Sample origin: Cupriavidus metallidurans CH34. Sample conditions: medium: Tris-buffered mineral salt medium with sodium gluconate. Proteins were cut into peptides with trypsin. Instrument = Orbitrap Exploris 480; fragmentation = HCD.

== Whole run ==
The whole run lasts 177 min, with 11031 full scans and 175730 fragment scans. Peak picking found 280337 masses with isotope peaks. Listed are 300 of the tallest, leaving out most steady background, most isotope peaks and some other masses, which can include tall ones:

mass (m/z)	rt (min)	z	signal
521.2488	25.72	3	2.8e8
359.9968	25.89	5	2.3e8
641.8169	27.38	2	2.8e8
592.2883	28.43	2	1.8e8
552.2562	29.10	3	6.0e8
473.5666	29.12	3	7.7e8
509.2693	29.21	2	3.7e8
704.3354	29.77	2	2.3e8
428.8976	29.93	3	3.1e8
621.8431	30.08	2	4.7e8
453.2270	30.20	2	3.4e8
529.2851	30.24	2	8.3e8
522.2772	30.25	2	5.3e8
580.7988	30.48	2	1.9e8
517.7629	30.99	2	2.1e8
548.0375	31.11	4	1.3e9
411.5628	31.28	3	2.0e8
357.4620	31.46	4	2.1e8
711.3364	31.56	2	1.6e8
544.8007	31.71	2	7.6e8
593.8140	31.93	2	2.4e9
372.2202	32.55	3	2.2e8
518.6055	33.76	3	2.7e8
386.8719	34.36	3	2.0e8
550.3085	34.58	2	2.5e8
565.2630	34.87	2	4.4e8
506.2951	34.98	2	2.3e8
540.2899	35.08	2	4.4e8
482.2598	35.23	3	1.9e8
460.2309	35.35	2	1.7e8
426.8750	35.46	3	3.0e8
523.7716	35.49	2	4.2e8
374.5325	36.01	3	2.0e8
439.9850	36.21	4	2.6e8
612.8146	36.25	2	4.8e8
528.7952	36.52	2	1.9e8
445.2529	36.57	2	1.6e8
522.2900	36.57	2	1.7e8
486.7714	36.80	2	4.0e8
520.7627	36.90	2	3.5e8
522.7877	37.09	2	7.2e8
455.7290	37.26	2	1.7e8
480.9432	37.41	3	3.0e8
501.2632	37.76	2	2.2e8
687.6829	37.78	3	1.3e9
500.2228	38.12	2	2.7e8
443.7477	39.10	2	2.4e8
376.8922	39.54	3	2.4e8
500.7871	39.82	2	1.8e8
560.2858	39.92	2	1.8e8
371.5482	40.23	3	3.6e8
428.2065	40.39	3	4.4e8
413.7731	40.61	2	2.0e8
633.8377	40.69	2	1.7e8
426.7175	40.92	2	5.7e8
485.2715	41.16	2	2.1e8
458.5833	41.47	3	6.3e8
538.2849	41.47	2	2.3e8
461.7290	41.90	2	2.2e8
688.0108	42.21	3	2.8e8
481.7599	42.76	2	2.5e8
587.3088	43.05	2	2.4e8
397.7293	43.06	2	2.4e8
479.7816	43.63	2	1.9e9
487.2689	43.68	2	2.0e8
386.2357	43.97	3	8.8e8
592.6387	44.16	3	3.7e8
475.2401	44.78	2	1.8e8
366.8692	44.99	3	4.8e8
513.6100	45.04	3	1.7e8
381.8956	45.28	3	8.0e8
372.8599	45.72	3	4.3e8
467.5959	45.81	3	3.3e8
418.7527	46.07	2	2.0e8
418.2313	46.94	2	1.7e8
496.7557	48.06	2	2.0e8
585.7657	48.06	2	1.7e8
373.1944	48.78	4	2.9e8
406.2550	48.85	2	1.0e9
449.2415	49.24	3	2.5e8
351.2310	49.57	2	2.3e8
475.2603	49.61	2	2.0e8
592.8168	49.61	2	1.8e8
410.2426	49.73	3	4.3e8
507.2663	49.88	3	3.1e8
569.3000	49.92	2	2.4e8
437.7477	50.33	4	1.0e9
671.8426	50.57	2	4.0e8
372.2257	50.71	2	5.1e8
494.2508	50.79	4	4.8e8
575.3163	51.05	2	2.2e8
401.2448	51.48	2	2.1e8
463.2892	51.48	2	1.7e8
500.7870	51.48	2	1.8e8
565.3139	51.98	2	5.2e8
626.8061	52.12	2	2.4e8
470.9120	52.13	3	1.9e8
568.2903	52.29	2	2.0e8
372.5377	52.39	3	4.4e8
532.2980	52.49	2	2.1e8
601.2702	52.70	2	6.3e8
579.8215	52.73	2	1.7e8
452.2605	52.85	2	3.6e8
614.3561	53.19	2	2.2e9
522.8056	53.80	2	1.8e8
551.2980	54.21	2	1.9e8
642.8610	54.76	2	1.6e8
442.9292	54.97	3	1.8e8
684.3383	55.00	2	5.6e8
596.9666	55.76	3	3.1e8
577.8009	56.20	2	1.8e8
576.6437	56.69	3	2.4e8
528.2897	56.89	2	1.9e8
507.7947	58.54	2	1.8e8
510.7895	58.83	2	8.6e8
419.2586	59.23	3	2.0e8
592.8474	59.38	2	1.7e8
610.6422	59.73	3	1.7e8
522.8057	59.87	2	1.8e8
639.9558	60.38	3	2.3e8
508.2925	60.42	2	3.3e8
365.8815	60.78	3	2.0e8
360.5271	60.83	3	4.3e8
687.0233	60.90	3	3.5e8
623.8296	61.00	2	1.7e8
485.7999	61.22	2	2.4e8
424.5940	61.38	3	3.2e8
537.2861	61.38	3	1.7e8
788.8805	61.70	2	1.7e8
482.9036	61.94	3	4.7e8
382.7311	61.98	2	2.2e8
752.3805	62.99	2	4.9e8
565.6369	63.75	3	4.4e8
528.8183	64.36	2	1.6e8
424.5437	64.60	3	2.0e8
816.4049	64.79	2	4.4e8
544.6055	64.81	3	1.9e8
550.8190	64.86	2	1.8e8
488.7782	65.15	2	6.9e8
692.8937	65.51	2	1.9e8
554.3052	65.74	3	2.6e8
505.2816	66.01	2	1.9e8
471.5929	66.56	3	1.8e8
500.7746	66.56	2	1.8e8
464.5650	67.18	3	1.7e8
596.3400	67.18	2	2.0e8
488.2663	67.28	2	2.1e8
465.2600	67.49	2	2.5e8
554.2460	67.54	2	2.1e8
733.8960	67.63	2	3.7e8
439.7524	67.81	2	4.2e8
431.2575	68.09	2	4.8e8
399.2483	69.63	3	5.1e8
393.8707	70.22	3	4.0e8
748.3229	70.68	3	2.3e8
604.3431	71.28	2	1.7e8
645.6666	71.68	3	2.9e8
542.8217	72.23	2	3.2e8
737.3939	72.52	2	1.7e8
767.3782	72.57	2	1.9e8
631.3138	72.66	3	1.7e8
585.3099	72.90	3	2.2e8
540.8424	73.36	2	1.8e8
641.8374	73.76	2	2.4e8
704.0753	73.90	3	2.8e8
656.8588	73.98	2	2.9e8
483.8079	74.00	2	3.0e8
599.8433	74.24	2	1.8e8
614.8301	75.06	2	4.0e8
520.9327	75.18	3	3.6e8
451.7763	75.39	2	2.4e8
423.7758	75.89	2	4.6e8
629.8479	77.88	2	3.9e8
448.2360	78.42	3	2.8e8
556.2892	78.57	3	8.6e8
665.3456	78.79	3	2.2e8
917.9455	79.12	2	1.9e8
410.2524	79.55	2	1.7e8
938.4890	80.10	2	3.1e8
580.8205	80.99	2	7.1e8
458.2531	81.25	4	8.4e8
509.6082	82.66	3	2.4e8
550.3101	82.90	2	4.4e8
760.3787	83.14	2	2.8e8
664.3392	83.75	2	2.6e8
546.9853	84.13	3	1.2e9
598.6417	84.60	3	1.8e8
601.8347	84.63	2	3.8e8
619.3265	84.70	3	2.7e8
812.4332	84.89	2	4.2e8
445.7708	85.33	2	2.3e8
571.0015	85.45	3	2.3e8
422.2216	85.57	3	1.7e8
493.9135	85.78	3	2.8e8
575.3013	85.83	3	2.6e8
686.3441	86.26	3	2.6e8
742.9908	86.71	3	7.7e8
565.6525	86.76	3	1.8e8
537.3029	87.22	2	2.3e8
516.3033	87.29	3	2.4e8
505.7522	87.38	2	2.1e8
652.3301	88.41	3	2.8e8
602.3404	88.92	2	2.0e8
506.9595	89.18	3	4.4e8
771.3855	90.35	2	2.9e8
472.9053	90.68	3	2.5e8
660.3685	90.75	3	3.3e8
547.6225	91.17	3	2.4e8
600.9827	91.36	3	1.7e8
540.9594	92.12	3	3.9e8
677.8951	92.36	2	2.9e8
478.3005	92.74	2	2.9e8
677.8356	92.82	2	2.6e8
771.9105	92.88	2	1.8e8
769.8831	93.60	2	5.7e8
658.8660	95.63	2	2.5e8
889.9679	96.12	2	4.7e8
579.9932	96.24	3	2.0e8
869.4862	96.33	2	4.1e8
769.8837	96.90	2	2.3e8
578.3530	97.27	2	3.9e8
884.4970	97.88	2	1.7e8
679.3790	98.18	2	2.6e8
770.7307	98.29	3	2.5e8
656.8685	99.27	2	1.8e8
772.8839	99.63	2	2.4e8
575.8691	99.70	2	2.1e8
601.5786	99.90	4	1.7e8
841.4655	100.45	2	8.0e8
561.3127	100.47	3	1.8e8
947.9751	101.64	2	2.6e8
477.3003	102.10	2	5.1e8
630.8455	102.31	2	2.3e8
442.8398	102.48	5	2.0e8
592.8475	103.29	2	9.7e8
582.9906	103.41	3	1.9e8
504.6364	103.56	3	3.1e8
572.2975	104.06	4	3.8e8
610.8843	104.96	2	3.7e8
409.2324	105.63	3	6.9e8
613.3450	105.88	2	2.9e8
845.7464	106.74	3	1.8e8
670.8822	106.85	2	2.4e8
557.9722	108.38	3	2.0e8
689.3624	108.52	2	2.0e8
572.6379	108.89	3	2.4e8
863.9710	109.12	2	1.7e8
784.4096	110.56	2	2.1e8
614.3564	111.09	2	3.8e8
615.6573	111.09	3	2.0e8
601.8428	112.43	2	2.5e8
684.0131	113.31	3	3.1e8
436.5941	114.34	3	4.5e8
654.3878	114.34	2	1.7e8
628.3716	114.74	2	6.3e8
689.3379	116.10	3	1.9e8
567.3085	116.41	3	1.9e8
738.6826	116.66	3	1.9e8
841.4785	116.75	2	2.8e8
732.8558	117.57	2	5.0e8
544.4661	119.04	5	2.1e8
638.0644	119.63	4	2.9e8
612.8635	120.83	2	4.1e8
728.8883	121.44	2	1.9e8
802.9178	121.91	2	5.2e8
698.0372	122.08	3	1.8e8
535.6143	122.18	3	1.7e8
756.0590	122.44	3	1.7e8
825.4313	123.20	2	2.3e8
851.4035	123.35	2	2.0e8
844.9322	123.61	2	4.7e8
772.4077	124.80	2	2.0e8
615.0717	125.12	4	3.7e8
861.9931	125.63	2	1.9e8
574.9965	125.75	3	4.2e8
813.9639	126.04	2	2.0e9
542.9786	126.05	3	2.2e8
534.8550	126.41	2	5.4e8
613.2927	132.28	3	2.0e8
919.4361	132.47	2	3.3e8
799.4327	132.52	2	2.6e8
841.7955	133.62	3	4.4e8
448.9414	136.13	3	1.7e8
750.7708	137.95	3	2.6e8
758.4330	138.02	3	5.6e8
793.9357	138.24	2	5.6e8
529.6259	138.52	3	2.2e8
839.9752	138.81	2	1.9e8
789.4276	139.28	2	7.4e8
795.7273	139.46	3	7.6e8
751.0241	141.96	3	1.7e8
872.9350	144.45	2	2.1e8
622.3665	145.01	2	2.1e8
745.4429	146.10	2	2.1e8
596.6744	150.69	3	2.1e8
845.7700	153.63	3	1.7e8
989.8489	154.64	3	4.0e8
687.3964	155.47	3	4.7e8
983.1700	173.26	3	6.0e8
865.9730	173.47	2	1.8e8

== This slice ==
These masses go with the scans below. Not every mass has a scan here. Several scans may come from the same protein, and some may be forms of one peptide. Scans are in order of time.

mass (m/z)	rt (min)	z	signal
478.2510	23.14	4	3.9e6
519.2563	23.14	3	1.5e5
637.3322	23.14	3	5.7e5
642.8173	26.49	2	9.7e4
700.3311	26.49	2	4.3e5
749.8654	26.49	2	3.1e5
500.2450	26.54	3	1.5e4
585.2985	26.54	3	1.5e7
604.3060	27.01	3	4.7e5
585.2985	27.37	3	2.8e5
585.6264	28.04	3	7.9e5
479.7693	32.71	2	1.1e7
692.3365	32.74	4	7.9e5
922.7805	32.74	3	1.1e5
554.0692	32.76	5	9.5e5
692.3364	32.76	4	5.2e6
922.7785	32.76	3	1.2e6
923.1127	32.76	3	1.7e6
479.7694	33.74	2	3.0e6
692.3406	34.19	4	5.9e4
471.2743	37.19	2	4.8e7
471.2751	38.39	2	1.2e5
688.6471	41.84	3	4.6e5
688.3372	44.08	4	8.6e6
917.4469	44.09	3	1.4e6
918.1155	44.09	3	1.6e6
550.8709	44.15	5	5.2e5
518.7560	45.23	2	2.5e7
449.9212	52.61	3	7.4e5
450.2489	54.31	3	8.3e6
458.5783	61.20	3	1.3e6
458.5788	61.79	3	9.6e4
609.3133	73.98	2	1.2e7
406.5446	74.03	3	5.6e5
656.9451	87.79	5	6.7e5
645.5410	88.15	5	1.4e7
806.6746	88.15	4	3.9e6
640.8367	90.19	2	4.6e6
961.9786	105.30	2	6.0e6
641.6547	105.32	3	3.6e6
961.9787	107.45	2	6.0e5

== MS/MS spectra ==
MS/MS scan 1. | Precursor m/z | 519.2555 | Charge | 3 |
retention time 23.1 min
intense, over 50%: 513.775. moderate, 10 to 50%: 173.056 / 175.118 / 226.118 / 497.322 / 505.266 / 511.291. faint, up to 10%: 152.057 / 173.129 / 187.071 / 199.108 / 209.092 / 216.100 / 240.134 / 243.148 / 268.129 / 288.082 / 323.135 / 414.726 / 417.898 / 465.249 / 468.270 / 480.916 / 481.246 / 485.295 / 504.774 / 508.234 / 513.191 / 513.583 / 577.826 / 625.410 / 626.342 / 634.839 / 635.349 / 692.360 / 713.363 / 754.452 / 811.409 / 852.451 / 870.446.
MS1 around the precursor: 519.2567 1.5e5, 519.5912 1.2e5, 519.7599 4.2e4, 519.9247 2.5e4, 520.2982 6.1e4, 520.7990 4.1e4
Leading candidate: DGDNKPTSQQPGRR
Match probability: 99%
Competing matches: nothing close
From: Pseudouridine synthase (Rmet_2034, Q1LLR3)
Matched peaks:
y1	175.12
y4	485.30
y4++	243.15
y7++	414.73
y8++	465.25
y9++	513.78
y10++	577.83
y11++	634.84
y12++	692.36
y13+++	480.92
b2	173.06
b3	288.08
y4-NH3	468.27
y7-NH3	811.41
y9-H2O++	504.77
y9-NH3++	505.27
b5-NH3	513.19
precursor-NH3+++	513.58
int(PT)	199.11
int(SQ)	216.10
int(QP)	226.12
y13+++ isotope	481.25

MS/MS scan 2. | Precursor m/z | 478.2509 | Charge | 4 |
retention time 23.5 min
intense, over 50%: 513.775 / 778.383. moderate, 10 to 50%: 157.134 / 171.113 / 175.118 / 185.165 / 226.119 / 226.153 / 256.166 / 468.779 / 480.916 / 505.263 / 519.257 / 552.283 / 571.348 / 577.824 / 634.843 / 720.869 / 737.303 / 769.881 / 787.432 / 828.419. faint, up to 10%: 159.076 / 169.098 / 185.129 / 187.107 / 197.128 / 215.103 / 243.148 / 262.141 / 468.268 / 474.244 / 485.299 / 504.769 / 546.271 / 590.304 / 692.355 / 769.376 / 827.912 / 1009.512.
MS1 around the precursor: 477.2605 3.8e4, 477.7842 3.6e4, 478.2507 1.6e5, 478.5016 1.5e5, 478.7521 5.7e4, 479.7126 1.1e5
Relative to scan 1, the neutral mass is about 354.23 Da heavier. The two peak together, so the shorter may have broken off the longer in the ion source. Shared peaks include scan 1's y1, y4, y4++, y9++, y10++, y11++, y12++ and y13+++.
Leading candidate: AALVDGDNKPTSQQPGRR
Match probability: 99%
Competing matches: nothing close
From: Pseudouridine synthase (Rmet_2034, Q1LLR3)
Matched peaks:
y1	175.12
y4	485.30
y4++	243.15
y9++	513.78
y10++	577.82
y11++	634.84
y12++	692.36
y13++	720.87
y13+++	480.92
y14++	778.38
y14+++	519.26
y15++	827.91
y15+++	552.28
b3	256.17
y4-NH3	468.27
y9-NH3	1009.51
y9-H2O++	504.77
y9-NH3++	505.26
y14-H2O++	769.38
int(AL-CO)	157.13
int(AL)	185.13
int(VD-CO)	187.11
int(VD)	215.10
int(QP)	226.12
int(KP)	226.15
y14-H2O++ isotope	769.88
y15++ isotope	828.42

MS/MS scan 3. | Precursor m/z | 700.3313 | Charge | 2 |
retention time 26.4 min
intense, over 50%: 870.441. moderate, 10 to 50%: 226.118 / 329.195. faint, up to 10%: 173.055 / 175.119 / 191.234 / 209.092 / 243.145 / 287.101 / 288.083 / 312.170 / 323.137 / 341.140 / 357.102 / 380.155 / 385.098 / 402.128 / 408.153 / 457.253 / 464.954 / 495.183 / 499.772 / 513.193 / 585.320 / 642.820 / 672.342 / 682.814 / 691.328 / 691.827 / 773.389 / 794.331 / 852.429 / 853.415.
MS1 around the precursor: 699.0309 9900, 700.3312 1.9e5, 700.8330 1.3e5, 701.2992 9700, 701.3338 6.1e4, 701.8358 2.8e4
Against scan 1, the neutral mass is about 156.10 Da lighter. The peaks in common include that scan's b2, b3 and y1. Moved by the same mass, divided by the ion's charge: that scan's y4 to 329.20 (y3 here), y10++ to 499.77 (y9++ here).
Leading candidate: DGDNKPTSQQPGR
Match probability: 99%
Competing matches: nothing close
From: Pseudouridine synthase (Rmet_2034, Q1LLR3)
Matched peaks:
y1	175.12
y3	329.20
y4	457.25
y5	585.32
y6	672.34
y7	773.39
y8	870.44
y9++	499.77
y12++	642.82
b2	173.06
b3	288.08
b4	402.13
y3-NH3	312.17
y8-H2O	852.43
y8-NH3	853.42
b4-NH3	385.10
b5-NH3	513.19
precursor-H2O++	691.33
precursor-NH3++	691.83
int(QP)	226.12
int(NK)	243.15
int(GDN)	287.10

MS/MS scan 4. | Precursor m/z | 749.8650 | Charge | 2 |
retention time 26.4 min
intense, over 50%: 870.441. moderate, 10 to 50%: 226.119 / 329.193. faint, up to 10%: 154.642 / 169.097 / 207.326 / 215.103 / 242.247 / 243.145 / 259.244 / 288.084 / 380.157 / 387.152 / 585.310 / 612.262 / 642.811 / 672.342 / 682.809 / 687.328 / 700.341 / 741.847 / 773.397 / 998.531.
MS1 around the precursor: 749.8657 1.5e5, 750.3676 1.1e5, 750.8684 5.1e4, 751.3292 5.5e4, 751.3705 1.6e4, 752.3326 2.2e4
Relative to scan 3, this peptide measures about 99.07 Da heavier. The two peak together, so the shorter may have broken off the longer in the ion source. The peaks in common include that scan's y3, y5, y6, y7, y8 and y12++. Moved by the same mass: scan 3's b3 to 387.15 (b4 here).
Leading candidate: VDGDNKPTSQQPGR
Match probability: 99%
Competing matches: nothing close
From: Pseudouridine synthase (Rmet_2034, Q1LLR3)
Matched peaks:
y3	329.19
y5	585.31
y6	672.34
y7	773.40
y8	870.44
y9	998.53
y12++	642.81
y13++	700.34
b2	215.10
b4	387.15
b6-NH3	612.26
int(QP)	226.12
int(NK)	243.15
int(DGD)	288.08

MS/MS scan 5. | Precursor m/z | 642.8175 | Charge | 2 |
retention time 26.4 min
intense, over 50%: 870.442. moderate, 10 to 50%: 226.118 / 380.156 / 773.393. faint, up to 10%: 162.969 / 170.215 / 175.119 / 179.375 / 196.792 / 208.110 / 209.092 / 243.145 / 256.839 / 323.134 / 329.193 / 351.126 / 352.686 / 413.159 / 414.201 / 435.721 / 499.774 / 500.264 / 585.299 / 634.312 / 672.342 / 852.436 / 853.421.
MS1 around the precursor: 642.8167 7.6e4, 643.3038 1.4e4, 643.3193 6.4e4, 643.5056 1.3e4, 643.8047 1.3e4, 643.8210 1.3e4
Compared with scan 3, this peptide measures about 115.03 Da lighter. The two peak together, so the shorter may have broken off the longer in the ion source. Recurring here: scan 3's y1, y3, y6, y7, y8 and y9++.
Leading candidate: GDNKPTSQQPGR
Match probability: 99%
Competing matches: nothing close
From: Pseudouridine synthase (Rmet_2034, Q1LLR3)
Matched peaks:
y1	175.12
y3	329.19
y6	672.34
y7	773.39
y8	870.44
y8++	435.72
y9++	499.77
y8-H2O	852.44
y8-NH3	853.42
precursor-NH3++	634.31
int(QP)	226.12
int(NK)	243.15
int(PTSQ)	414.20

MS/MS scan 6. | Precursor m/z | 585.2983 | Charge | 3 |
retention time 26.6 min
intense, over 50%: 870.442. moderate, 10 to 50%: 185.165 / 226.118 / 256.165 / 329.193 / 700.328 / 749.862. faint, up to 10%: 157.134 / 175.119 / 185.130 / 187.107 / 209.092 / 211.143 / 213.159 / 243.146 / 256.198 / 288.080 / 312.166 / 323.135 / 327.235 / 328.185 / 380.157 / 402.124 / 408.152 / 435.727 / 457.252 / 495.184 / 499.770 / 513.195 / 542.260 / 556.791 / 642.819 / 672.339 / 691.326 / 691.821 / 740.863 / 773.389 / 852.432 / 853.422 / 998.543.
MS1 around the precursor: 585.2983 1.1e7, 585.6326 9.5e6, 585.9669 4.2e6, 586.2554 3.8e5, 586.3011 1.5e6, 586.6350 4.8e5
Against scan 2, this peptide measures about 156.10 Da lighter. Shared peaks include that scan's b3 and y1. Shifted by that mass, divided by the ion's charge: that scan's y4 to 329.19 (y3 here), y9++ to 435.73 (y8++ here), y10++ to 499.77 (y9++ here), y11++ to 556.79 (y10++ here), y13++ to 642.82 (y12++ here).
Leading candidate: AALVDGDNKPTSQQPGR
Match probability: 99%
Competing matches: nothing close
From: Pseudouridine synthase (Rmet_2034, Q1LLR3)
Matched peaks:
y1	175.12
y3	329.19
y4	457.25
y6	672.34
y7	773.39
y8	870.44
y8++	435.73
y9	998.54
y9++	499.77
y10++	556.79
y12++	642.82
y13++	700.33
y14++	749.86
b3	256.17
y3-NH3	312.17
y8-H2O	852.43
y8-NH3	853.42
y13-H2O++	691.33
y13-NH3++	691.82
y14-H2O++	740.86
int(AL-CO)	157.13
int(AL)	185.13
int(LV-CO)	185.17
int(LV)	213.16
int(QP)	226.12
int(NK)	243.15
int(DGD)	288.08
int(LVD)	328.19
int(DGDN)	402.12
int(PTSQQ)	542.26

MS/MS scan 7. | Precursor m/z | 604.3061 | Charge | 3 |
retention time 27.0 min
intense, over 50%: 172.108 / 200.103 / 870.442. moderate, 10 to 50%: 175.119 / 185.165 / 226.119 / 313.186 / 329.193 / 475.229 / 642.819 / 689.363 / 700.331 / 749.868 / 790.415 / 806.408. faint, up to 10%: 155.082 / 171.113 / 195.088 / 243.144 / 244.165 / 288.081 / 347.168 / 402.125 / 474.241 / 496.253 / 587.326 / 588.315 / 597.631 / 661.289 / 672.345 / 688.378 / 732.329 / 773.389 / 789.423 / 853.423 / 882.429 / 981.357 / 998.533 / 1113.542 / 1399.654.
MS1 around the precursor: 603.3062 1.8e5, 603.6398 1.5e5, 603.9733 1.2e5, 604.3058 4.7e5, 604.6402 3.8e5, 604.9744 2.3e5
Against scan 6, this peptide measures about 57.02 Da heavier. The peaks in common include that scan's y3, y6, y7, y8, y9, y12++, y13++ and y14++. Shifted by that mass: scan 6's b3 to 313.19.
Leading candidate: [Carbamidomethyl]-AALVDGDNKPTSQQPGR
Match probability: 70%
Competing matches: nothing close
From: Pseudouridine synthase (Rmet_2034, Q1LLR3), if the peptide is right
Matched peaks:
y1	175.12
y3	329.19
y6	672.35
y7	773.39
y8	870.44
y9	998.53
y12++	642.82
y13	1399.65
y13++	700.33
y14++	749.87
y15++	806.41
b2	200.10
b3	313.19
y8-NH3	853.42
a2	172.11
int(PG)	155.08
int(QP)	226.12
int(NK)	243.14
int(DGD)	288.08
int(DGDN)	402.13

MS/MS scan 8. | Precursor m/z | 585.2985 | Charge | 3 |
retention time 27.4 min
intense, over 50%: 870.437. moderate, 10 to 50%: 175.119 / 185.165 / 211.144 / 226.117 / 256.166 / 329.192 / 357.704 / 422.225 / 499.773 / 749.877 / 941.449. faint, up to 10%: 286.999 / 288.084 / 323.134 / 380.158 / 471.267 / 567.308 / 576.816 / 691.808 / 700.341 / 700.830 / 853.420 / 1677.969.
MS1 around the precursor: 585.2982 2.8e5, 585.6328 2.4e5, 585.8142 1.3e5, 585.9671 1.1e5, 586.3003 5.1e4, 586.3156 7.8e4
Same precursor as scan 6. Recurring here: that scan's b3, y1, y3, y8, y9++, y13++ and y14++.
Leading candidate: AALVDGDNKPTSQQPGR
Match probability: 90%
Competing matches: nothing close
From: Pseudouridine synthase (Rmet_2034, Q1LLR3)
Matched peaks:
y1	175.12
y3	329.19
y8	870.44
y9++	499.77
y13++	700.34
y14++	749.88
b3	256.17
y8-NH3	853.42
y13-NH3++	691.81
int(QP)	226.12
int(DGD)	288.08

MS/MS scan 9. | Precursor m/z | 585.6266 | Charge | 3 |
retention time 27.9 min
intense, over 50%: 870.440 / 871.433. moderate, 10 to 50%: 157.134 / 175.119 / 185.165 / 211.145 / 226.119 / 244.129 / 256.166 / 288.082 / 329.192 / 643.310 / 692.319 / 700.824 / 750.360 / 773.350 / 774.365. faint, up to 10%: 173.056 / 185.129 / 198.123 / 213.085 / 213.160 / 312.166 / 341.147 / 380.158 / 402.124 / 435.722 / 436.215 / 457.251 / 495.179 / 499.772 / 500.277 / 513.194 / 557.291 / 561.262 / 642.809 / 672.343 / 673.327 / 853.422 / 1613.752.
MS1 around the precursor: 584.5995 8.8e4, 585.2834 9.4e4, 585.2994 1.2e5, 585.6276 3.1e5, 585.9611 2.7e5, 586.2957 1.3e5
Relative to scan 8, this peptide measures about 0.98 Da heavier. Recurring here: scan 8's b3, y1, y3, y8 and y9++. Shifted by that mass, divided by the ion's charge: scan 8's y13++ to 700.82, y14++ to 750.36.
Leading candidate: AALVDGDN[Deamidated]KPTSQQPGR
Match probability: 70%
Competing matches: AALVDGDNKPTSQ[Deamidated]QPGR 25%
Positional isomers that this scan does not fully resolve.
From: Pseudouridine synthase (Rmet_2034, Q1LLR3)
Matched peaks (top candidate):
y1	175.12
y3	329.19
y4	457.25
y6	672.34
y8	870.44
y8++	435.72
y9++	499.77
y10++	557.29
y12++	643.31
y13++	700.82
y14++	750.36
b3	256.17
y3-NH3	312.17
y8-NH3	853.42
int(AL-CO)	157.13
int(DG)	173.06
int(AL)	185.13
int(LV-CO)	185.17
int(QP-CO)	198.12
int(LV)	213.16
int(QP)	226.12
int(N[Deamidated]K)	244.13
int(DGD)	288.08
y9++ isotope	500.28

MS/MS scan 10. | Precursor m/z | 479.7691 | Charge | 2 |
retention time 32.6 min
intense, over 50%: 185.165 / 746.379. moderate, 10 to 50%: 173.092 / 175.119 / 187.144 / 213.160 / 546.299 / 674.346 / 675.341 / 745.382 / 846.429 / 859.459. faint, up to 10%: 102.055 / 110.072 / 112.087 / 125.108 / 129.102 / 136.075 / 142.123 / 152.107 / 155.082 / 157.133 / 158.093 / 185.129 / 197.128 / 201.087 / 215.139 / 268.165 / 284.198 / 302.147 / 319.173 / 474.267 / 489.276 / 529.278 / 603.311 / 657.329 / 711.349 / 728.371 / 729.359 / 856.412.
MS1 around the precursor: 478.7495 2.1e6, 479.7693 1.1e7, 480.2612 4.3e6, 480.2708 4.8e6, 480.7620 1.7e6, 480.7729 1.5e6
Leading candidate: VLAEGGLGSR
Match probability: 99%
Competing matches: nothing close
From: Pseudouridine synthase (Rmet_2034, Q1LLR3)
Matched peaks:
y1	175.12
y3	319.17
y5	489.28
y6	546.30
y7	675.34
y8	746.38
y9	859.46
b2	213.16
b3	284.20
y1-NH3	158.09
y3-NH3	302.15
y6-NH3	529.28
y7-H2O	657.33
y8-H2O	728.37
a2	185.17
int(LA-CO)	157.13
int(AE-CO)	173.09
int(LA)	185.13
int(AE)	201.09
Imm-E	102.06
Imm-R-NH3	112.09

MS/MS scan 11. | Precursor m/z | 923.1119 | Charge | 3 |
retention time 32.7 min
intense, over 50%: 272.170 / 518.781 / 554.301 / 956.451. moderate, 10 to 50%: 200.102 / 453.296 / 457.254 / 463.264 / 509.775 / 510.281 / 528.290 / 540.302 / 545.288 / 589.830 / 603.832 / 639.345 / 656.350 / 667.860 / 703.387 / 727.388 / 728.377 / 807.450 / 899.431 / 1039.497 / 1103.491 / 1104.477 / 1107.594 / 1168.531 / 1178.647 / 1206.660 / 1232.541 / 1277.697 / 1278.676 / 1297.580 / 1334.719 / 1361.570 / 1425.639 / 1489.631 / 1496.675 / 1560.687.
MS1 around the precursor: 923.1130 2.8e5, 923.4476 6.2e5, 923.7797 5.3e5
Leading candidate: RKPAPAADTQAVAGAEEM[Oxidation]GGDAQAGQPR picked at isotope +1
Match probability: 99%
Competing matches: nothing close
From: Pseudouridine synthase (Rmet_2034, Q1LLR3)
Matched peaks:
y2	272.17
y4	457.25
y5	528.29
y6	656.35
y7	727.39
y9	899.43
y10	956.45
y11	1103.49
y12	1232.54
y13	1361.57
y15	1489.63
y16	1560.69
b4	453.30
b8	807.45
b10++	518.78
b11	1107.59
b11++	554.30
b12	1206.66
b12++	603.83
b13	1277.70
b13++	639.35
b14	1334.72
b14++	667.86
b15++	703.39
y11-CH4SO	1039.50
y12-CH4SO	1168.53
y13-CH4SO	1297.58
y15-CH4SO	1425.64
y16-CH4SO	1496.68
b10-H2O++	509.78
b11-H2O++	545.29
int(QA)	200.10
b10-H2O++ isotope	510.28

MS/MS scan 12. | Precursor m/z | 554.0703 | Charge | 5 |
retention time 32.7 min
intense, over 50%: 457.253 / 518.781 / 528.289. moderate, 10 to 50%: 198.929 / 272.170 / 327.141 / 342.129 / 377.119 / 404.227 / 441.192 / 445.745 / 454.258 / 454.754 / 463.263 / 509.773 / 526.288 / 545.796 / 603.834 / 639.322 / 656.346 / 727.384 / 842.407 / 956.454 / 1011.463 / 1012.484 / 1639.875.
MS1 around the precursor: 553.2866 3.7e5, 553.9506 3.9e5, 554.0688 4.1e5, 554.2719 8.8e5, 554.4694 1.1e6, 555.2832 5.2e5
Leading candidate: RKPAPAADTQAVAGAEEM[Oxidation]GGDAQAGQPR
Match probability: 90%
Competing matches: nothing close
From: Pseudouridine synthase (Rmet_2034, Q1LLR3)
Matched peaks:
y2	272.17
y4	457.25
y5	528.29
y6	656.35
y7	727.38
y8	842.41
y10	956.45
b8++	404.23
b9++	454.75
b10++	518.78
b12++	603.83
y6-NH3	639.32
b9-H2O++	445.75
b10-H2O++	509.77
b21-H2O++	1011.46

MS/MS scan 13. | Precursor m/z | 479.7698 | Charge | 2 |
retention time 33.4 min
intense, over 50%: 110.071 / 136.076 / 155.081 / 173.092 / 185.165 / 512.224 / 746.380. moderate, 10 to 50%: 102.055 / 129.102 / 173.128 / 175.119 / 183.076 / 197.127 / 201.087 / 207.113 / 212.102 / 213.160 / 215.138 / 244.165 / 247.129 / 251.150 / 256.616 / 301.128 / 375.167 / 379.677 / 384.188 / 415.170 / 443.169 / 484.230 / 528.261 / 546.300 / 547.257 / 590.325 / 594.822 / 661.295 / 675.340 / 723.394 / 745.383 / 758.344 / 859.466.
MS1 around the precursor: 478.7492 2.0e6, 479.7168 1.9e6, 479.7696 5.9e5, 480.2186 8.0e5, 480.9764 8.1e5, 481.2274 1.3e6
The same precursor as scan 10. The peaks in common include that scan's b2, y1, y6, y7, y8 and y9.
Leading candidate: VLAEGGLGSR
Match probability: 99%
Competing matches: nothing close
From: Pseudouridine synthase (Rmet_2034, Q1LLR3)
Matched peaks:
y1	175.12
y6	546.30
y7	675.34
y8	746.38
y9	859.47
b2	213.16
a2	185.17
Imm-E	102.06

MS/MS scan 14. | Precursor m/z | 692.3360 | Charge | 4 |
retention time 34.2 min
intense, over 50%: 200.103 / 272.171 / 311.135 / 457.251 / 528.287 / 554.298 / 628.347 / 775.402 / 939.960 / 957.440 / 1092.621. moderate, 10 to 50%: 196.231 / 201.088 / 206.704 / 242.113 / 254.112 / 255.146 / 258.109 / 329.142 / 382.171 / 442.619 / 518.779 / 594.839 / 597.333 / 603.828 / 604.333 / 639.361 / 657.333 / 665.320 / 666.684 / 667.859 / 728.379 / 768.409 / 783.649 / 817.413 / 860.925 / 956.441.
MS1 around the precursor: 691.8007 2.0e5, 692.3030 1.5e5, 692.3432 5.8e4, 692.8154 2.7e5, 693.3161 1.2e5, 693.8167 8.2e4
The same neutral mass as scan 12, in a different charge state. Shared peaks include that scan's b10++, b12++, y2, y4, y5 and y10.
Leading candidate: RKPAPAADTQAVAGAEEM[Oxidation]GGDAQAGQPR
Match probability: 90%
Competing matches: nothing close
From: Pseudouridine synthase (Rmet_2034, Q1LLR3)
Matched peaks:
y2	272.17
y4	457.25
y5	528.29
y10	956.44
b10++	518.78
b11++	554.30
b12++	603.83
b14++	667.86
y2-NH3	255.15
int(AGA)	200.10
int(AAD)	258.11
int(AGAE)	329.14
b12++ isotope	604.33

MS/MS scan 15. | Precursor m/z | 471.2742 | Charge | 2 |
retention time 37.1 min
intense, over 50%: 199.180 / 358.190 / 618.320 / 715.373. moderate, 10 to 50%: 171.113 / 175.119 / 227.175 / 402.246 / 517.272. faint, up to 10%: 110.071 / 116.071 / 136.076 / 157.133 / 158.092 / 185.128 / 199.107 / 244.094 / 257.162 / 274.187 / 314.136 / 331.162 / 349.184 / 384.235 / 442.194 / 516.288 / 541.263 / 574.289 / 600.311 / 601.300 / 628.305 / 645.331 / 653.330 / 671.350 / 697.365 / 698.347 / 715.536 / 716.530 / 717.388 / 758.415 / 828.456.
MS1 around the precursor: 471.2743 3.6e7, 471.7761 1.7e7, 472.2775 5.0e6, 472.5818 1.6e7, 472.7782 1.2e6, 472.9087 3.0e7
Leading candidate: ILPTDQVR
Match probability: 99%
Competing matches: nothing close
From: Pseudouridine synthase (Rmet_2034, Q1LLR3)
Matched peaks:
y1	175.12
y2	274.19
y3	402.25
y4	517.27
y5	618.32
y6	715.37
y6++	358.19
y7	828.46
b2	227.18
y1-NH3	158.09
y2-NH3	257.16
y3-H2O	384.24
y5-H2O	600.31
y6-H2O	697.37
y6-NH3	698.35
y6-H2O++	349.18
a2	199.18
int(PT-CO)	171.11
int(PT)	199.11
int(DQ)	244.09
int(PTD)	314.14
int(PTDQ)	442.19
int(PTDQV)	541.26

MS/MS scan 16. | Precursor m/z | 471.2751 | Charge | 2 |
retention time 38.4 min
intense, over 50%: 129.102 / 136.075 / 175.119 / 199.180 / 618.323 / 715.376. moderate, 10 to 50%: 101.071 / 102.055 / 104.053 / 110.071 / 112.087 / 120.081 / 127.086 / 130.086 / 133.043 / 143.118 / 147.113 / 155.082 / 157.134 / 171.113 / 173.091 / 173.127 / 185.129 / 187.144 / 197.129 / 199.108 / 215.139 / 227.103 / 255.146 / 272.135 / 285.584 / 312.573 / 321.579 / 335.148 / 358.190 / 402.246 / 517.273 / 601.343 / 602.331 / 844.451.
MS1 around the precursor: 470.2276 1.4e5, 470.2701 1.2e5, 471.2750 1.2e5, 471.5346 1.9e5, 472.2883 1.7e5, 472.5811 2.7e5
Same precursor as scan 15. Recurring here: that scan's y1, y3, y4, y5, y6 and y6++.
Leading candidate: ILPTDQVR
Match probability: 99%
Competing matches: nothing close
From: Pseudouridine synthase (Rmet_2034, Q1LLR3)
Matched peaks:
y1	175.12
y3	402.25
y4	517.27
y5	618.32
y6	715.38
y6++	358.19
a2	199.18
Imm-Q	101.07
Imm-R-NH3	112.09

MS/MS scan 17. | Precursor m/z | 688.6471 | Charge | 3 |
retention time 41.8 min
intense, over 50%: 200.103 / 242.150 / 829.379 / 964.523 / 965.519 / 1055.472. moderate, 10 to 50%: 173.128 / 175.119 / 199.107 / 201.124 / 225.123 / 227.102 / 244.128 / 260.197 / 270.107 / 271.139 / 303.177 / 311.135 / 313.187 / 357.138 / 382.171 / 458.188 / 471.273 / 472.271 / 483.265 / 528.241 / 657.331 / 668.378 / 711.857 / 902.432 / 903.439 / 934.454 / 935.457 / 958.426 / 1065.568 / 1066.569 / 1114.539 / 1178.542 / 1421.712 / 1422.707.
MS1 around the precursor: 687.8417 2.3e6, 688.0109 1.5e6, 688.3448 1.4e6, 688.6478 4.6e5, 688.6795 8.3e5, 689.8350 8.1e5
Leading candidate: QPDVPGDTGAAPEGN[Deamidated]GAEGAPR
Match probability: 60%
Competing matches: nothing close
From: Pseudouridine synthase (Rmet_2034, Q1LLR3), if the peptide is right
Matched peaks:
y1	175.12
y7	657.33
y9	829.38
y10	958.43
y11	1055.47
y11++	528.24

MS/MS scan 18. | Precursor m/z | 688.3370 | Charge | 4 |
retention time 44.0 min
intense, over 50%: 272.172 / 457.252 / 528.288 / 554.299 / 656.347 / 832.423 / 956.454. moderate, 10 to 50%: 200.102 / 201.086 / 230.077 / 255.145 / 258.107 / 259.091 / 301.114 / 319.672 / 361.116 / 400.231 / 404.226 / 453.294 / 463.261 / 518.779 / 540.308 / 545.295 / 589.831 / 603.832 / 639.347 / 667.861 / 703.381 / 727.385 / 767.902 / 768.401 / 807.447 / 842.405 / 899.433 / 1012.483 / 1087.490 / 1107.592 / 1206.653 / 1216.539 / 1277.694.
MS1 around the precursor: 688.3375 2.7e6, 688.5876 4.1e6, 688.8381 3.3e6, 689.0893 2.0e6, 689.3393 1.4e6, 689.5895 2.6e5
Compared with scan 14, this peptide measures about 16.00 Da lighter. The peaks in common include scan 14's b10++, b11++, b12++, b14++, y2, y4, y5 and y10.
Leading candidate: RKPAPAADTQAVAGAEEMGGDAQAGQPR
Match probability: 99%
Competing matches: nothing close
From: Pseudouridine synthase (Rmet_2034, Q1LLR3)
Matched peaks:
y2	272.17
y3	400.23
y4	457.25
y5	528.29
y6	656.35
y7	727.39
y8	842.41
y9	899.43
y10	956.45
y11	1087.49
y12	1216.54
b4	453.29
b8	807.45
b8++	404.23
b10++	518.78
b11	1107.59
b11++	554.30
b12	1206.65
b12++	603.83
b13	1277.69
b13++	639.35
b14++	667.86
b15++	703.38
b16++	767.90
b17++	832.42
b21++	1012.48
y2-NH3	255.15
b11-H2O++	545.30
int(QA)	200.10
int(AE)	201.09
int(GGD)	230.08
int(AAD)	258.11
int(EE)	259.09
int(GGDA)	301.11
int(MGGD)	361.12
b16++ isotope	768.40

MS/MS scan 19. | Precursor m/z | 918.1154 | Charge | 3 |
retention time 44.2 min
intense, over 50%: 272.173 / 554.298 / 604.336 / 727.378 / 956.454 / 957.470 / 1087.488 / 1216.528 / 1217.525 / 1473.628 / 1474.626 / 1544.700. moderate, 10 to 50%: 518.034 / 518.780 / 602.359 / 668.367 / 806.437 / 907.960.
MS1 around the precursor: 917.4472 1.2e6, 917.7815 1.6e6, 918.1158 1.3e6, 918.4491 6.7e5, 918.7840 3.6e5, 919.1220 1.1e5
Leading candidate: RKPAPAADTQAVAGAEEMGGDAQAGQPR picked at isotope +2
Match probability: 90%
Competing matches: nothing close
From: Pseudouridine synthase (Rmet_2034, Q1LLR3)
Matched peaks:
y2	272.17
y7	727.38
y10	956.45
y11	1087.49
y12	1216.53
y15	1473.63
y16	1544.70
b10++	518.78
b11++	554.30
y12 isotope	1217.53
y15 isotope	1474.63

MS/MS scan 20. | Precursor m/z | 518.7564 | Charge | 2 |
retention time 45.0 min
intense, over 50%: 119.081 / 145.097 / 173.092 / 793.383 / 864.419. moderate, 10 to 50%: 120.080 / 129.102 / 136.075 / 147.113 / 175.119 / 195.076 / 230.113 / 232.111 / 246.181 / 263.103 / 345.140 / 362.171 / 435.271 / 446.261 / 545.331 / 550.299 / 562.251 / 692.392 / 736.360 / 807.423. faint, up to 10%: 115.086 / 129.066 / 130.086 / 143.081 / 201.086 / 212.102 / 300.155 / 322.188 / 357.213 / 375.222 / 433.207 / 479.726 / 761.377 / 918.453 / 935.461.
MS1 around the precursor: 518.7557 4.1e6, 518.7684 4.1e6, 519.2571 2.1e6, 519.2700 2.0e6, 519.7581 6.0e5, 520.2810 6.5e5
Leading candidate: TAAGGEDLFR
Match probability: 99%
Competing matches: nothing close
From: Pseudouridine synthase (Rmet_2034, Q1LLR3)
Matched peaks:
y1	175.12
y2	322.19
y3	435.27
y4	550.30
y6	736.36
y7	793.38
y8	864.42
y9	935.46
b2	173.09
a2	145.10
int(AA-CO)	115.09
int(AG)	129.07
int(AA)	143.08
Imm-F	120.08
Probable co-eluting peptide: TQDFVAEVK (2+), giving y1 147.11, b2 230.11, y2 246.18, b3 345.14, y3 375.22, y4 446.26, y5 545.33, y6 692.39, y7 807.42

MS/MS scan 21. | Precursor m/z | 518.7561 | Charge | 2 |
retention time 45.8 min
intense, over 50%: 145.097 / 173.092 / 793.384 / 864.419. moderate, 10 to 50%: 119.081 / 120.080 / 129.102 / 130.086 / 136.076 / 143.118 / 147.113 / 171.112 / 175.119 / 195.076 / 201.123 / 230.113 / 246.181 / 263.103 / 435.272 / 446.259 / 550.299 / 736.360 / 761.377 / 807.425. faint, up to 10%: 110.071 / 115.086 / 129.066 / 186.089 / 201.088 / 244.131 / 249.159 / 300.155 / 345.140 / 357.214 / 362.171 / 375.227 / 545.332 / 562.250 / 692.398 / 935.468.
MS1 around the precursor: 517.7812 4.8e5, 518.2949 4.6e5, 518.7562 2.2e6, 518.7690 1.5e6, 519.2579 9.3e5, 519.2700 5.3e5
Same precursor as scan 20. Shared peaks include that scan's b2, y1, y3, y4, y6, y7 and y8.
Leading candidate: TAAGGEDLFR
Match probability: 99%
Competing matches: nothing close
From: Pseudouridine synthase (Rmet_2034, Q1LLR3)
Matched peaks:
y1	175.12
y3	435.27
y4	550.30
y6	736.36
y7	793.38
y8	864.42
b2	173.09
b3	244.13
a2	145.10
int(AG)	129.07
int(AGG)	186.09
Imm-F	120.08
Probable co-eluting peptide: TQDFVAEVK (2+), giving y1 147.11, b2 230.11, y2 246.18, b3 345.14, y4 446.26, y5 545.33, y6 692.40, y7 807.43

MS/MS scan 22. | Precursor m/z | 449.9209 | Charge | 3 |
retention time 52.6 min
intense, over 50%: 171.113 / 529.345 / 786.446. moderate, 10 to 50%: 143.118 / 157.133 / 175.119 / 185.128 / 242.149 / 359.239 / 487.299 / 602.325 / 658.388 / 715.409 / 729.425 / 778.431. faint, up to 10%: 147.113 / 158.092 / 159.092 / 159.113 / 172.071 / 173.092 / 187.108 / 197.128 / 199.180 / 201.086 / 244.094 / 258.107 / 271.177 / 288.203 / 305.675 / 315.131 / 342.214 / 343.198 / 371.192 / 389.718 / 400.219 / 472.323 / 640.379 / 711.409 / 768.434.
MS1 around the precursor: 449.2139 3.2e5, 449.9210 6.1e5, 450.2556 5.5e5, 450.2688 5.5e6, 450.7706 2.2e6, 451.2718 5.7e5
Leading candidate: VSVNGLPAHIGQR
Match probability: 90%
Competing matches: nothing close
From: Pseudouridine synthase (Rmet_2034, Q1LLR3)
Matched peaks:
y1	175.12
y5++	305.68
y7	778.43
y7++	389.72
b2	187.11
b4	400.22
y1-NH3	158.09
a2	159.11

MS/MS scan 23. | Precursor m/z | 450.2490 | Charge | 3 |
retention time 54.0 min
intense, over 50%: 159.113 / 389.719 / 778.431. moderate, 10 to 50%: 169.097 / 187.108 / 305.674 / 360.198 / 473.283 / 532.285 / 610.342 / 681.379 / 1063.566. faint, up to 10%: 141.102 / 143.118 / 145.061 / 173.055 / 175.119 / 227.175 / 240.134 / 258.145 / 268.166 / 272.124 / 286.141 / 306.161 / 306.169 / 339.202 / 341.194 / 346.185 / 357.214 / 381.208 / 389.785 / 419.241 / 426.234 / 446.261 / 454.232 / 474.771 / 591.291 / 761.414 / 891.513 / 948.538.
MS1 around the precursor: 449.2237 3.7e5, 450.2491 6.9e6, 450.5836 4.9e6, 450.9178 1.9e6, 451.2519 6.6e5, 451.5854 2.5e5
Against scan 22, this peptide measures about 0.98 Da heavier. Shared peaks include that scan's b2, y1, y5++, y7 and y7++.
Leading candidate: VSVN[Deamidated]GLPAHIGQR
Match probability: 99%
Competing matches: nothing close
From: Pseudouridine synthase (Rmet_2034, Q1LLR3)
Matched peaks:
y1	175.12
y3	360.20
y4	473.28
y5	610.34
y5++	305.67
y6	681.38
y6++	341.19
y7	778.43
y7++	389.72
y8	891.51
y8++	446.26
y9	948.54
y9++	474.77
y10	1063.57
y10++	532.29
b2	187.11
y7-NH3++	381.21
b2-H2O	169.10
b3-H2O	268.17
a2	159.11
int(N[Deamidated]G-CO)	145.06
int(N[Deamidated]G)	173.06
int(VN[Deamidated]G)	272.12
int(N[Deamidated]GL)	286.14
int(GLPA)	339.20
int(LPAH)	419.24

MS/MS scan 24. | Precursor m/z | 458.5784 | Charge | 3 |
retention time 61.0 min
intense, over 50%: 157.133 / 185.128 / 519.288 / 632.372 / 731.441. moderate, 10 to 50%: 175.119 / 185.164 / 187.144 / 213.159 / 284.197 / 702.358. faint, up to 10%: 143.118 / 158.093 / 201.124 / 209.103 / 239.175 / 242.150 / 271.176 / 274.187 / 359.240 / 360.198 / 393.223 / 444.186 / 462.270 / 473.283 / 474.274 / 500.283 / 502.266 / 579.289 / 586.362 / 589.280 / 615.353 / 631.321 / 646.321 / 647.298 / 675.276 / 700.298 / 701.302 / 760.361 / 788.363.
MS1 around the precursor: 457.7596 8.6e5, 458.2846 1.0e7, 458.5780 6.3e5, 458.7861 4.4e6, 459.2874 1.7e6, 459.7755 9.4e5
Leading candidate: REMEELILQGR
Match probability: 90%
Competing matches: nothing close
From: Pseudouridine synthase (Rmet_2034, Q1LLR3)
Matched peaks:
y1	175.12
y3	360.20
y4	473.28
y5	586.36
b5	675.28
b6	788.36
y1-NH3	158.09
a6	760.36
Probable co-eluting peptide: VLAMPEVR (2+), giving b2 213.16, y2 274.19, b3 284.20, y4 500.28, y5 631.32, y6 702.36

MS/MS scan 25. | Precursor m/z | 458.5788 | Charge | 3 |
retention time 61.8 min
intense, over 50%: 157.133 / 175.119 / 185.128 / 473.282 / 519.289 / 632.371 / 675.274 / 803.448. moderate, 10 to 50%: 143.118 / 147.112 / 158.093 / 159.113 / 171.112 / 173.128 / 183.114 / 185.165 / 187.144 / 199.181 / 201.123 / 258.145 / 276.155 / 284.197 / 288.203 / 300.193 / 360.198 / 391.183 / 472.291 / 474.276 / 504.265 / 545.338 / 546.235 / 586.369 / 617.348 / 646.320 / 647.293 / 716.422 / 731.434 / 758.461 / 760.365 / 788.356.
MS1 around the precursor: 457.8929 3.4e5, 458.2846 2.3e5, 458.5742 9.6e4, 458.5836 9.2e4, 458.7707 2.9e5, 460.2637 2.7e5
The same precursor as scan 24. Recurring here: that scan's b5, b6, y1, y3, y4 and y5.
Leading candidate: REMEELILQGR
Match probability: 99%
Competing matches: nothing close
From: Pseudouridine synthase (Rmet_2034, Q1LLR3)
Matched peaks:
y1	175.12
y3	360.20
y4	473.28
y5	586.37
b4	546.24
b5	675.27
b6	788.36
y1-NH3	158.09
a6	760.37
Probable co-eluting peptide: ISVLIDEK (2+), giving y1 147.11, b2 201.12, y2 276.16, b3 300.19, y3 391.18, y4 504.27, y5 617.35, y6 716.42, y7 803.45

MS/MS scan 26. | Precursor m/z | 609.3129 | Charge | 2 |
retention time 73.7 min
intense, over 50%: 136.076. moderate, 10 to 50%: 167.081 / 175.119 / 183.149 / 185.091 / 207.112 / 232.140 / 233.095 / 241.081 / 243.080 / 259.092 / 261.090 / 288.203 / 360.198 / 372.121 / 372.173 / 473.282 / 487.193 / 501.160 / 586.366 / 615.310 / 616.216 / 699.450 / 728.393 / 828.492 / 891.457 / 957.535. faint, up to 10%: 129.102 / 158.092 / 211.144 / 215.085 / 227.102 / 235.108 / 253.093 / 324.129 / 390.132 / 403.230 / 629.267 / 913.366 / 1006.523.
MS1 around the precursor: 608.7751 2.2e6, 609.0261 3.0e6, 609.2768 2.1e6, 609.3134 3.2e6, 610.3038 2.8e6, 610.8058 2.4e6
Relative to scan 24, the neutral mass is about 156.10 Da lighter. Recurring here: that scan's y1, y3, y4 and y5.
Leading candidate: EMEELILQGR
Match probability: 99%
Competing matches: nothing close
From: Pseudouridine synthase (Rmet_2034, Q1LLR3)
Matched peaks:
y1	175.12
y2	232.14
y3	360.20
y4	473.28
y5	586.37
y6	699.45
y7	828.49
y8	957.54
b2	261.09
b3	390.13
y1-NH3	158.09
b2-H2O	243.08
b3-H2O	372.12
b4-H2O	501.16
a2	233.10
int(EE-H2O)	241.08
int(EE)	259.09
Probable co-eluting peptide: YAHDEPEAYAAGEHYLPDDLR (4+), giving b2 235.11, y2 288.20, y3 403.23, b4 487.19, y5 615.31, y6 728.39, y7 891.46, b8 913.37

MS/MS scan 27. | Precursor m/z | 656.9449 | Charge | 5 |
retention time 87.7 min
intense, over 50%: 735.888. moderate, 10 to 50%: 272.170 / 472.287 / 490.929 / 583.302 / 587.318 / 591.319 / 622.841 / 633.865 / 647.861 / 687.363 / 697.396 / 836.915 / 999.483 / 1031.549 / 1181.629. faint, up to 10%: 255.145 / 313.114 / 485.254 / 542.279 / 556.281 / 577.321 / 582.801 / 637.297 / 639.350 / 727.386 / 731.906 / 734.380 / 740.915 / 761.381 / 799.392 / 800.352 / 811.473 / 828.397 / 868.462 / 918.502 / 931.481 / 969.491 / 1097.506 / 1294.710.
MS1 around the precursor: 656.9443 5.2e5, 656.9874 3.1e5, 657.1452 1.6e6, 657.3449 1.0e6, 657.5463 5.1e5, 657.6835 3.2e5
Leading candidate: VLLYHK[Carbamidomethyl]PSGEIVSQSDPEGRPTVFDSLPR
Match probability: 35%
Competing matches: [Carbamidomethyl]-VLLYHKPSGEIVSQSDPEGRPTVFDSLPR 25%; VLLYH[Carbamidomethyl]KPSGEIVSQSDPEGRPTVFDSLPR 10%
Positional isomers that this scan does not fully resolve.
From: Pseudouridine synthase (Rmet_2034, Q1LLR3), if the peptide is right
Matched peaks (top candidate):
y2	272.17
y4	472.29
y5	587.32
y6	734.38
y9	1031.55
y11++	622.84
y12++	687.36
y13++	735.89
y13+++	490.93
y15++	836.92
y25+++	931.48
b6	811.47
b10	1181.63
b10++	591.32
b11	1294.71
b11++	647.86
b12++	697.40
b13++	740.92
y2-NH3	255.15
y15-NH3++	828.40
b10-NH3++	582.80
b11-NH3++	639.35
b13-H2O++	731.91
int(YHK[Carbamidomethyl]P)	583.30

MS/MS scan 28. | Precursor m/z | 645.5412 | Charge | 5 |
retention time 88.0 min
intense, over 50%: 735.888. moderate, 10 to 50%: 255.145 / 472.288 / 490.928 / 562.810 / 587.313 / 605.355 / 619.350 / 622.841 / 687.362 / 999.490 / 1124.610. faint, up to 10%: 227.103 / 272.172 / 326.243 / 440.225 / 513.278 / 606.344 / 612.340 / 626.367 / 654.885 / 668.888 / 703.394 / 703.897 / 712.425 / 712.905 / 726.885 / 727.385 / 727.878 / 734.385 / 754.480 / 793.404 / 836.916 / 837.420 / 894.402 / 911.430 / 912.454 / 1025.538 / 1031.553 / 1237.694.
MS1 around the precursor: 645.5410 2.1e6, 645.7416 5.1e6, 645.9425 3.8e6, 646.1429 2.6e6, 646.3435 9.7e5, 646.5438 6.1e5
Leading candidate: VLLYHKPSGEIVSQSDPEGRPTVFDSLPR
Match probability: 99%
Competing matches: nothing close
From: Pseudouridine synthase (Rmet_2034, Q1LLR3)
Matched peaks:
y2	272.17
y4	472.29
y5	587.31
y6	734.39
y9	1031.55
y11++	622.84
y12++	687.36
y13++	735.89
y13+++	490.93
y14++	793.40
y15++	836.92
b3	326.24
b5	626.37
b10	1124.61
b10++	562.81
b11	1237.69
b11++	619.35
b12++	668.89
y2-NH3	255.15
y13-H2O++	726.89
b13-H2O++	703.39
int(PE)	227.10
int(PEGR)	440.23
b13-H2O++ isotope	703.90
y13-H2O++ isotope	727.39
y15++ isotope	837.42

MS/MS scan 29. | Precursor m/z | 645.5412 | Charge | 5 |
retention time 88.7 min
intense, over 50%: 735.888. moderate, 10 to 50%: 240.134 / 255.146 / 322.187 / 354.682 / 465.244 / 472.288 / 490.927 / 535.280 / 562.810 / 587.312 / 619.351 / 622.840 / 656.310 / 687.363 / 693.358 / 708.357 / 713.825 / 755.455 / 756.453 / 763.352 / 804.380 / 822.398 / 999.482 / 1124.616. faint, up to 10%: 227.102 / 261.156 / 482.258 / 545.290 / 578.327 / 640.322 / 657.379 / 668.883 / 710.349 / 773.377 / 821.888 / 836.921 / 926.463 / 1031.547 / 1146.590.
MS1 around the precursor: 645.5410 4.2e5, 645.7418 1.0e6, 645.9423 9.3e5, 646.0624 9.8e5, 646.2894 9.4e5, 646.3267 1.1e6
The same precursor as scan 28. Recurring here: scan 28's y4, y5, y9, y11++, y12++, y13++, y13+++ and y15++.
Leading candidate: VLLYHKPSGEIVSQSDPEGRPTVFDSLPR
Match probability: 90%
Competing matches: nothing close
From: Pseudouridine synthase (Rmet_2034, Q1LLR3)
Matched peaks:
y4	472.29
y5	587.31
y9	1031.55
y11++	622.84
y12++	687.36
y13++	735.89
y13+++	490.93
y15++	836.92
b10	1124.62
b10++	562.81
b11++	619.35
b12++	668.88
y2-NH3	255.15
int(PE)	227.10

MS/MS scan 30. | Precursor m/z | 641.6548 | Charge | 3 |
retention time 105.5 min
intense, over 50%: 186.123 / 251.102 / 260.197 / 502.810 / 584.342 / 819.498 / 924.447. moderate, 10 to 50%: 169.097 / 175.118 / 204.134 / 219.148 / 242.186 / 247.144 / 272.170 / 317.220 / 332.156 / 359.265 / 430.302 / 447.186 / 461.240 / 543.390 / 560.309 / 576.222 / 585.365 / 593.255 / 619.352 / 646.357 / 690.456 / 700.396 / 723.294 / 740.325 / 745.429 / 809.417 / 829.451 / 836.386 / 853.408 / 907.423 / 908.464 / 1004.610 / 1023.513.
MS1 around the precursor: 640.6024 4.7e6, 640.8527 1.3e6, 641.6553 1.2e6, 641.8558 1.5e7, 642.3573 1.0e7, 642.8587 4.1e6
Leading candidate: FVISEQFDQEDTIVPR
Match probability: 90%
Competing matches: nothing close
From: Pseudouridine synthase (Rmet_2034, Q1LLR3)
Matched peaks:
y1	175.12
y2	272.17
y3++	186.12
y5	585.37
y6	700.40
y7	829.45
b2	247.14
a2	219.15

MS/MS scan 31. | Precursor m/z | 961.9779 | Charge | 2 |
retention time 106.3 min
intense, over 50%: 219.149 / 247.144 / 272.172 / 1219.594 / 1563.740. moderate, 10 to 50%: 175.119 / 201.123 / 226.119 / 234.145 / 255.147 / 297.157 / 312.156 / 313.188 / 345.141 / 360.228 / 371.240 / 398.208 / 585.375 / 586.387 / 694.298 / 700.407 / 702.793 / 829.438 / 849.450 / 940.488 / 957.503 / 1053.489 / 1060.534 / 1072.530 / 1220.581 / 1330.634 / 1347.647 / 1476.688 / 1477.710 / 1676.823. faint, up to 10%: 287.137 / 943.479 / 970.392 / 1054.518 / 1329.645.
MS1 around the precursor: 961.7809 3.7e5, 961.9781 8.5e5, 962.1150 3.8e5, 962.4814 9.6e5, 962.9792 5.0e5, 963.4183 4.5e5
Same neutral mass as scan 30, in a different charge state. Shared peaks include that scan's b2, y1, y2, y5, y6 and y7.
Leading candidate: FVISEQFDQEDTIVPR
Match probability: 99%
Competing matches: nothing close
From: Pseudouridine synthase (Rmet_2034, Q1LLR3)
Matched peaks:
y1	175.12
y2	272.17
y3	371.24
y5	585.38
y6	700.41
y7	829.44
y8	957.50
y9	1072.53
y10	1219.59
y11	1347.65
y12	1476.69
y13	1563.74
y14	1676.82
b2	247.14
b3	360.23
y2-NH3	255.15
y8-NH3	940.49
y9-H2O	1054.52
y11-H2O	1329.65
y11-NH3	1330.63
a2	219.15
int(IS)	201.12
int(SEQ)	345.14

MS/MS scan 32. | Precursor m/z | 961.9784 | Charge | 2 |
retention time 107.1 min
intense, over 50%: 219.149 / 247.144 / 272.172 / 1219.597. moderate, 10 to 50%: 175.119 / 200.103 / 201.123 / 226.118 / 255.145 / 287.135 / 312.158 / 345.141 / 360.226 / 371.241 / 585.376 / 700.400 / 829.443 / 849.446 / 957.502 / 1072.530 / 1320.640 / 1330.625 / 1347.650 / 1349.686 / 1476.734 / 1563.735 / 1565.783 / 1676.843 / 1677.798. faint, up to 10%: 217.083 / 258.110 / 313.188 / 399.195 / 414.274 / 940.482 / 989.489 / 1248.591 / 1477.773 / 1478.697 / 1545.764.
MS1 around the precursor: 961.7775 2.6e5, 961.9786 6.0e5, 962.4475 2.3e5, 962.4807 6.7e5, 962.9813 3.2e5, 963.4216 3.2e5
Same neutral mass as scan 30, in a different charge state, but 2 min later. Recurring here: that scan's b2, y1, y2, y5, y6 and y7.
Leading candidate: FVISEQFDQEDTIVPR
Match probability: 99%
Competing matches: nothing close
From: Pseudouridine synthase (Rmet_2034, Q1LLR3)
Matched peaks:
y1	175.12
y2	272.17
y3	371.24
y5	585.38
y6	700.40
y7	829.44
y8	957.50
y9	1072.53
y10	1219.60
y11	1347.65
y13	1563.74
b2	247.14
b3	360.23
y2-NH3	255.15
y8-NH3	940.48
y11-NH3	1330.63
a2	219.15
int(IS)	201.12
int(SE)	217.08
int(EQ)	258.11
int(SEQ)	345.14

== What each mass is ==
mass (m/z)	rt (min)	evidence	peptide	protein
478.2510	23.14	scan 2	AALVDGDNKPTSQQPGRR	Pseudouridine synthase (Q1LLR3)
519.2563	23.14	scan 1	DGDNKPTSQQPGRR	Pseudouridine synthase (Q1LLR3)
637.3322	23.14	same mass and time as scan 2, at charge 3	AALVDGDNKPTSQQPGRR	Pseudouridine synthase (Q1LLR3)
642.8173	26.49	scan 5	GDNKPTSQQPGR	Pseudouridine synthase (Q1LLR3)
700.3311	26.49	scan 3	DGDNKPTSQQPGR	Pseudouridine synthase (Q1LLR3)
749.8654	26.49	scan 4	VDGDNKPTSQQPGR	Pseudouridine synthase (Q1LLR3)
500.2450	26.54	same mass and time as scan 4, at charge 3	VDGDNKPTSQQPGR	Pseudouridine synthase (Q1LLR3)
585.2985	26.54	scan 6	AALVDGDNKPTSQQPGR	Pseudouridine synthase (Q1LLR3)
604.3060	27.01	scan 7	[Carbamidomethyl]-AALVDGDNKPTSQQPGR (uncertain)	Pseudouridine synthase (Q1LLR3), if the peptide is right
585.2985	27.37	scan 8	AALVDGDNKPTSQQPGR	Pseudouridine synthase (Q1LLR3)
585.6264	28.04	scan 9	AALVDGDN[Deamidated]KPTSQQPGR (site uncertain)	Pseudouridine synthase (Q1LLR3)
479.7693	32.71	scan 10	VLAEGGLGSR	Pseudouridine synthase (Q1LLR3)
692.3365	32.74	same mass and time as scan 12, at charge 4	RKPAPAADTQAVAGAEEM[Oxidation]GGDAQAGQPR	Pseudouridine synthase (Q1LLR3)
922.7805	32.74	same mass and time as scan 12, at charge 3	RKPAPAADTQAVAGAEEM[Oxidation]GGDAQAGQPR	Pseudouridine synthase (Q1LLR3)
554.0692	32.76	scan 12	RKPAPAADTQAVAGAEEM[Oxidation]GGDAQAGQPR	Pseudouridine synthase (Q1LLR3)
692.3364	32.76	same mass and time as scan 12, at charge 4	RKPAPAADTQAVAGAEEM[Oxidation]GGDAQAGQPR	Pseudouridine synthase (Q1LLR3)
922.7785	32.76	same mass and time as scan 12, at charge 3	RKPAPAADTQAVAGAEEM[Oxidation]GGDAQAGQPR	Pseudouridine synthase (Q1LLR3)
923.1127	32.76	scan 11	RKPAPAADTQAVAGAEEM[Oxidation]GGDAQAGQPR picked at isotope +1	Pseudouridine synthase (Q1LLR3)
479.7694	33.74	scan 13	VLAEGGLGSR	Pseudouridine synthase (Q1LLR3)
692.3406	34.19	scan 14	RKPAPAADTQAVAGAEEM[Oxidation]GGDAQAGQPR	Pseudouridine synthase (Q1LLR3)
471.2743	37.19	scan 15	ILPTDQVR	Pseudouridine synthase (Q1LLR3)
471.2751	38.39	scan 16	ILPTDQVR	Pseudouridine synthase (Q1LLR3)
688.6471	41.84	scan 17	QPDVPGDTGAAPEGN[Deamidated]GAEGAPR (uncertain)	Pseudouridine synthase (Q1LLR3), if the peptide is right
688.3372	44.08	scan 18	RKPAPAADTQAVAGAEEMGGDAQAGQPR	Pseudouridine synthase (Q1LLR3)
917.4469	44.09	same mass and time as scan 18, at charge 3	RKPAPAADTQAVAGAEEMGGDAQAGQPR	Pseudouridine synthase (Q1LLR3)
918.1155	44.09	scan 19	RKPAPAADTQAVAGAEEMGGDAQAGQPR picked at isotope +2	Pseudouridine synthase (Q1LLR3)
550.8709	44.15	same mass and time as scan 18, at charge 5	RKPAPAADTQAVAGAEEMGGDAQAGQPR	Pseudouridine synthase (Q1LLR3)
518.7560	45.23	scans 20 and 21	TAAGGEDLFR	Pseudouridine synthase (Q1LLR3)
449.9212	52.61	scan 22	VSVNGLPAHIGQR	Pseudouridine synthase (Q1LLR3)
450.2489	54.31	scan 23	VSVN[Deamidated]GLPAHIGQR	Pseudouridine synthase (Q1LLR3)
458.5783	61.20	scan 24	REMEELILQGR	Pseudouridine synthase (Q1LLR3)
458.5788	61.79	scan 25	REMEELILQGR	Pseudouridine synthase (Q1LLR3)
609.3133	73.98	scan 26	EMEELILQGR	Pseudouridine synthase (Q1LLR3)
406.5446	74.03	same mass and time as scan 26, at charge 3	EMEELILQGR	Pseudouridine synthase (Q1LLR3)
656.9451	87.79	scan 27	VLLYHK[Carbamidomethyl]PSGEIVSQSDPEGRPTVFDSLPR (only a guess)	Pseudouridine synthase (Q1LLR3), if the peptide is right
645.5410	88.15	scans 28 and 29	VLLYHKPSGEIVSQSDPEGRPTVFDSLPR	Pseudouridine synthase (Q1LLR3)
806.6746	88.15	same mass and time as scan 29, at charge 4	VLLYHKPSGEIVSQSDPEGRPTVFDSLPR	Pseudouridine synthase (Q1LLR3)
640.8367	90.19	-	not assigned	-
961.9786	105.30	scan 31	FVISEQFDQEDTIVPR	Pseudouridine synthase (Q1LLR3)
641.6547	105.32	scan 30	FVISEQFDQEDTIVPR	Pseudouridine synthase (Q1LLR3)
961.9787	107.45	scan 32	FVISEQFDQEDTIVPR	Pseudouridine synthase (Q1LLR3)

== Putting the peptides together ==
- Scans 1, 2, 3, 4, 5, 6, 8, 9, 10, 11, 12, 13, 14, 15, 16, 18, 19, 20, 21, 22, 23, 24, 25, 26, 28, 29, 30, 31 and 32: 15 peptides of Pseudouridine synthase (Rmet_2034, Q1LLR3). These scans cover residues 88-115, 134-151, 194-219, 240-281 and 298-326 of its 631 residues. Scans 7, 17 and 27 may belong here too.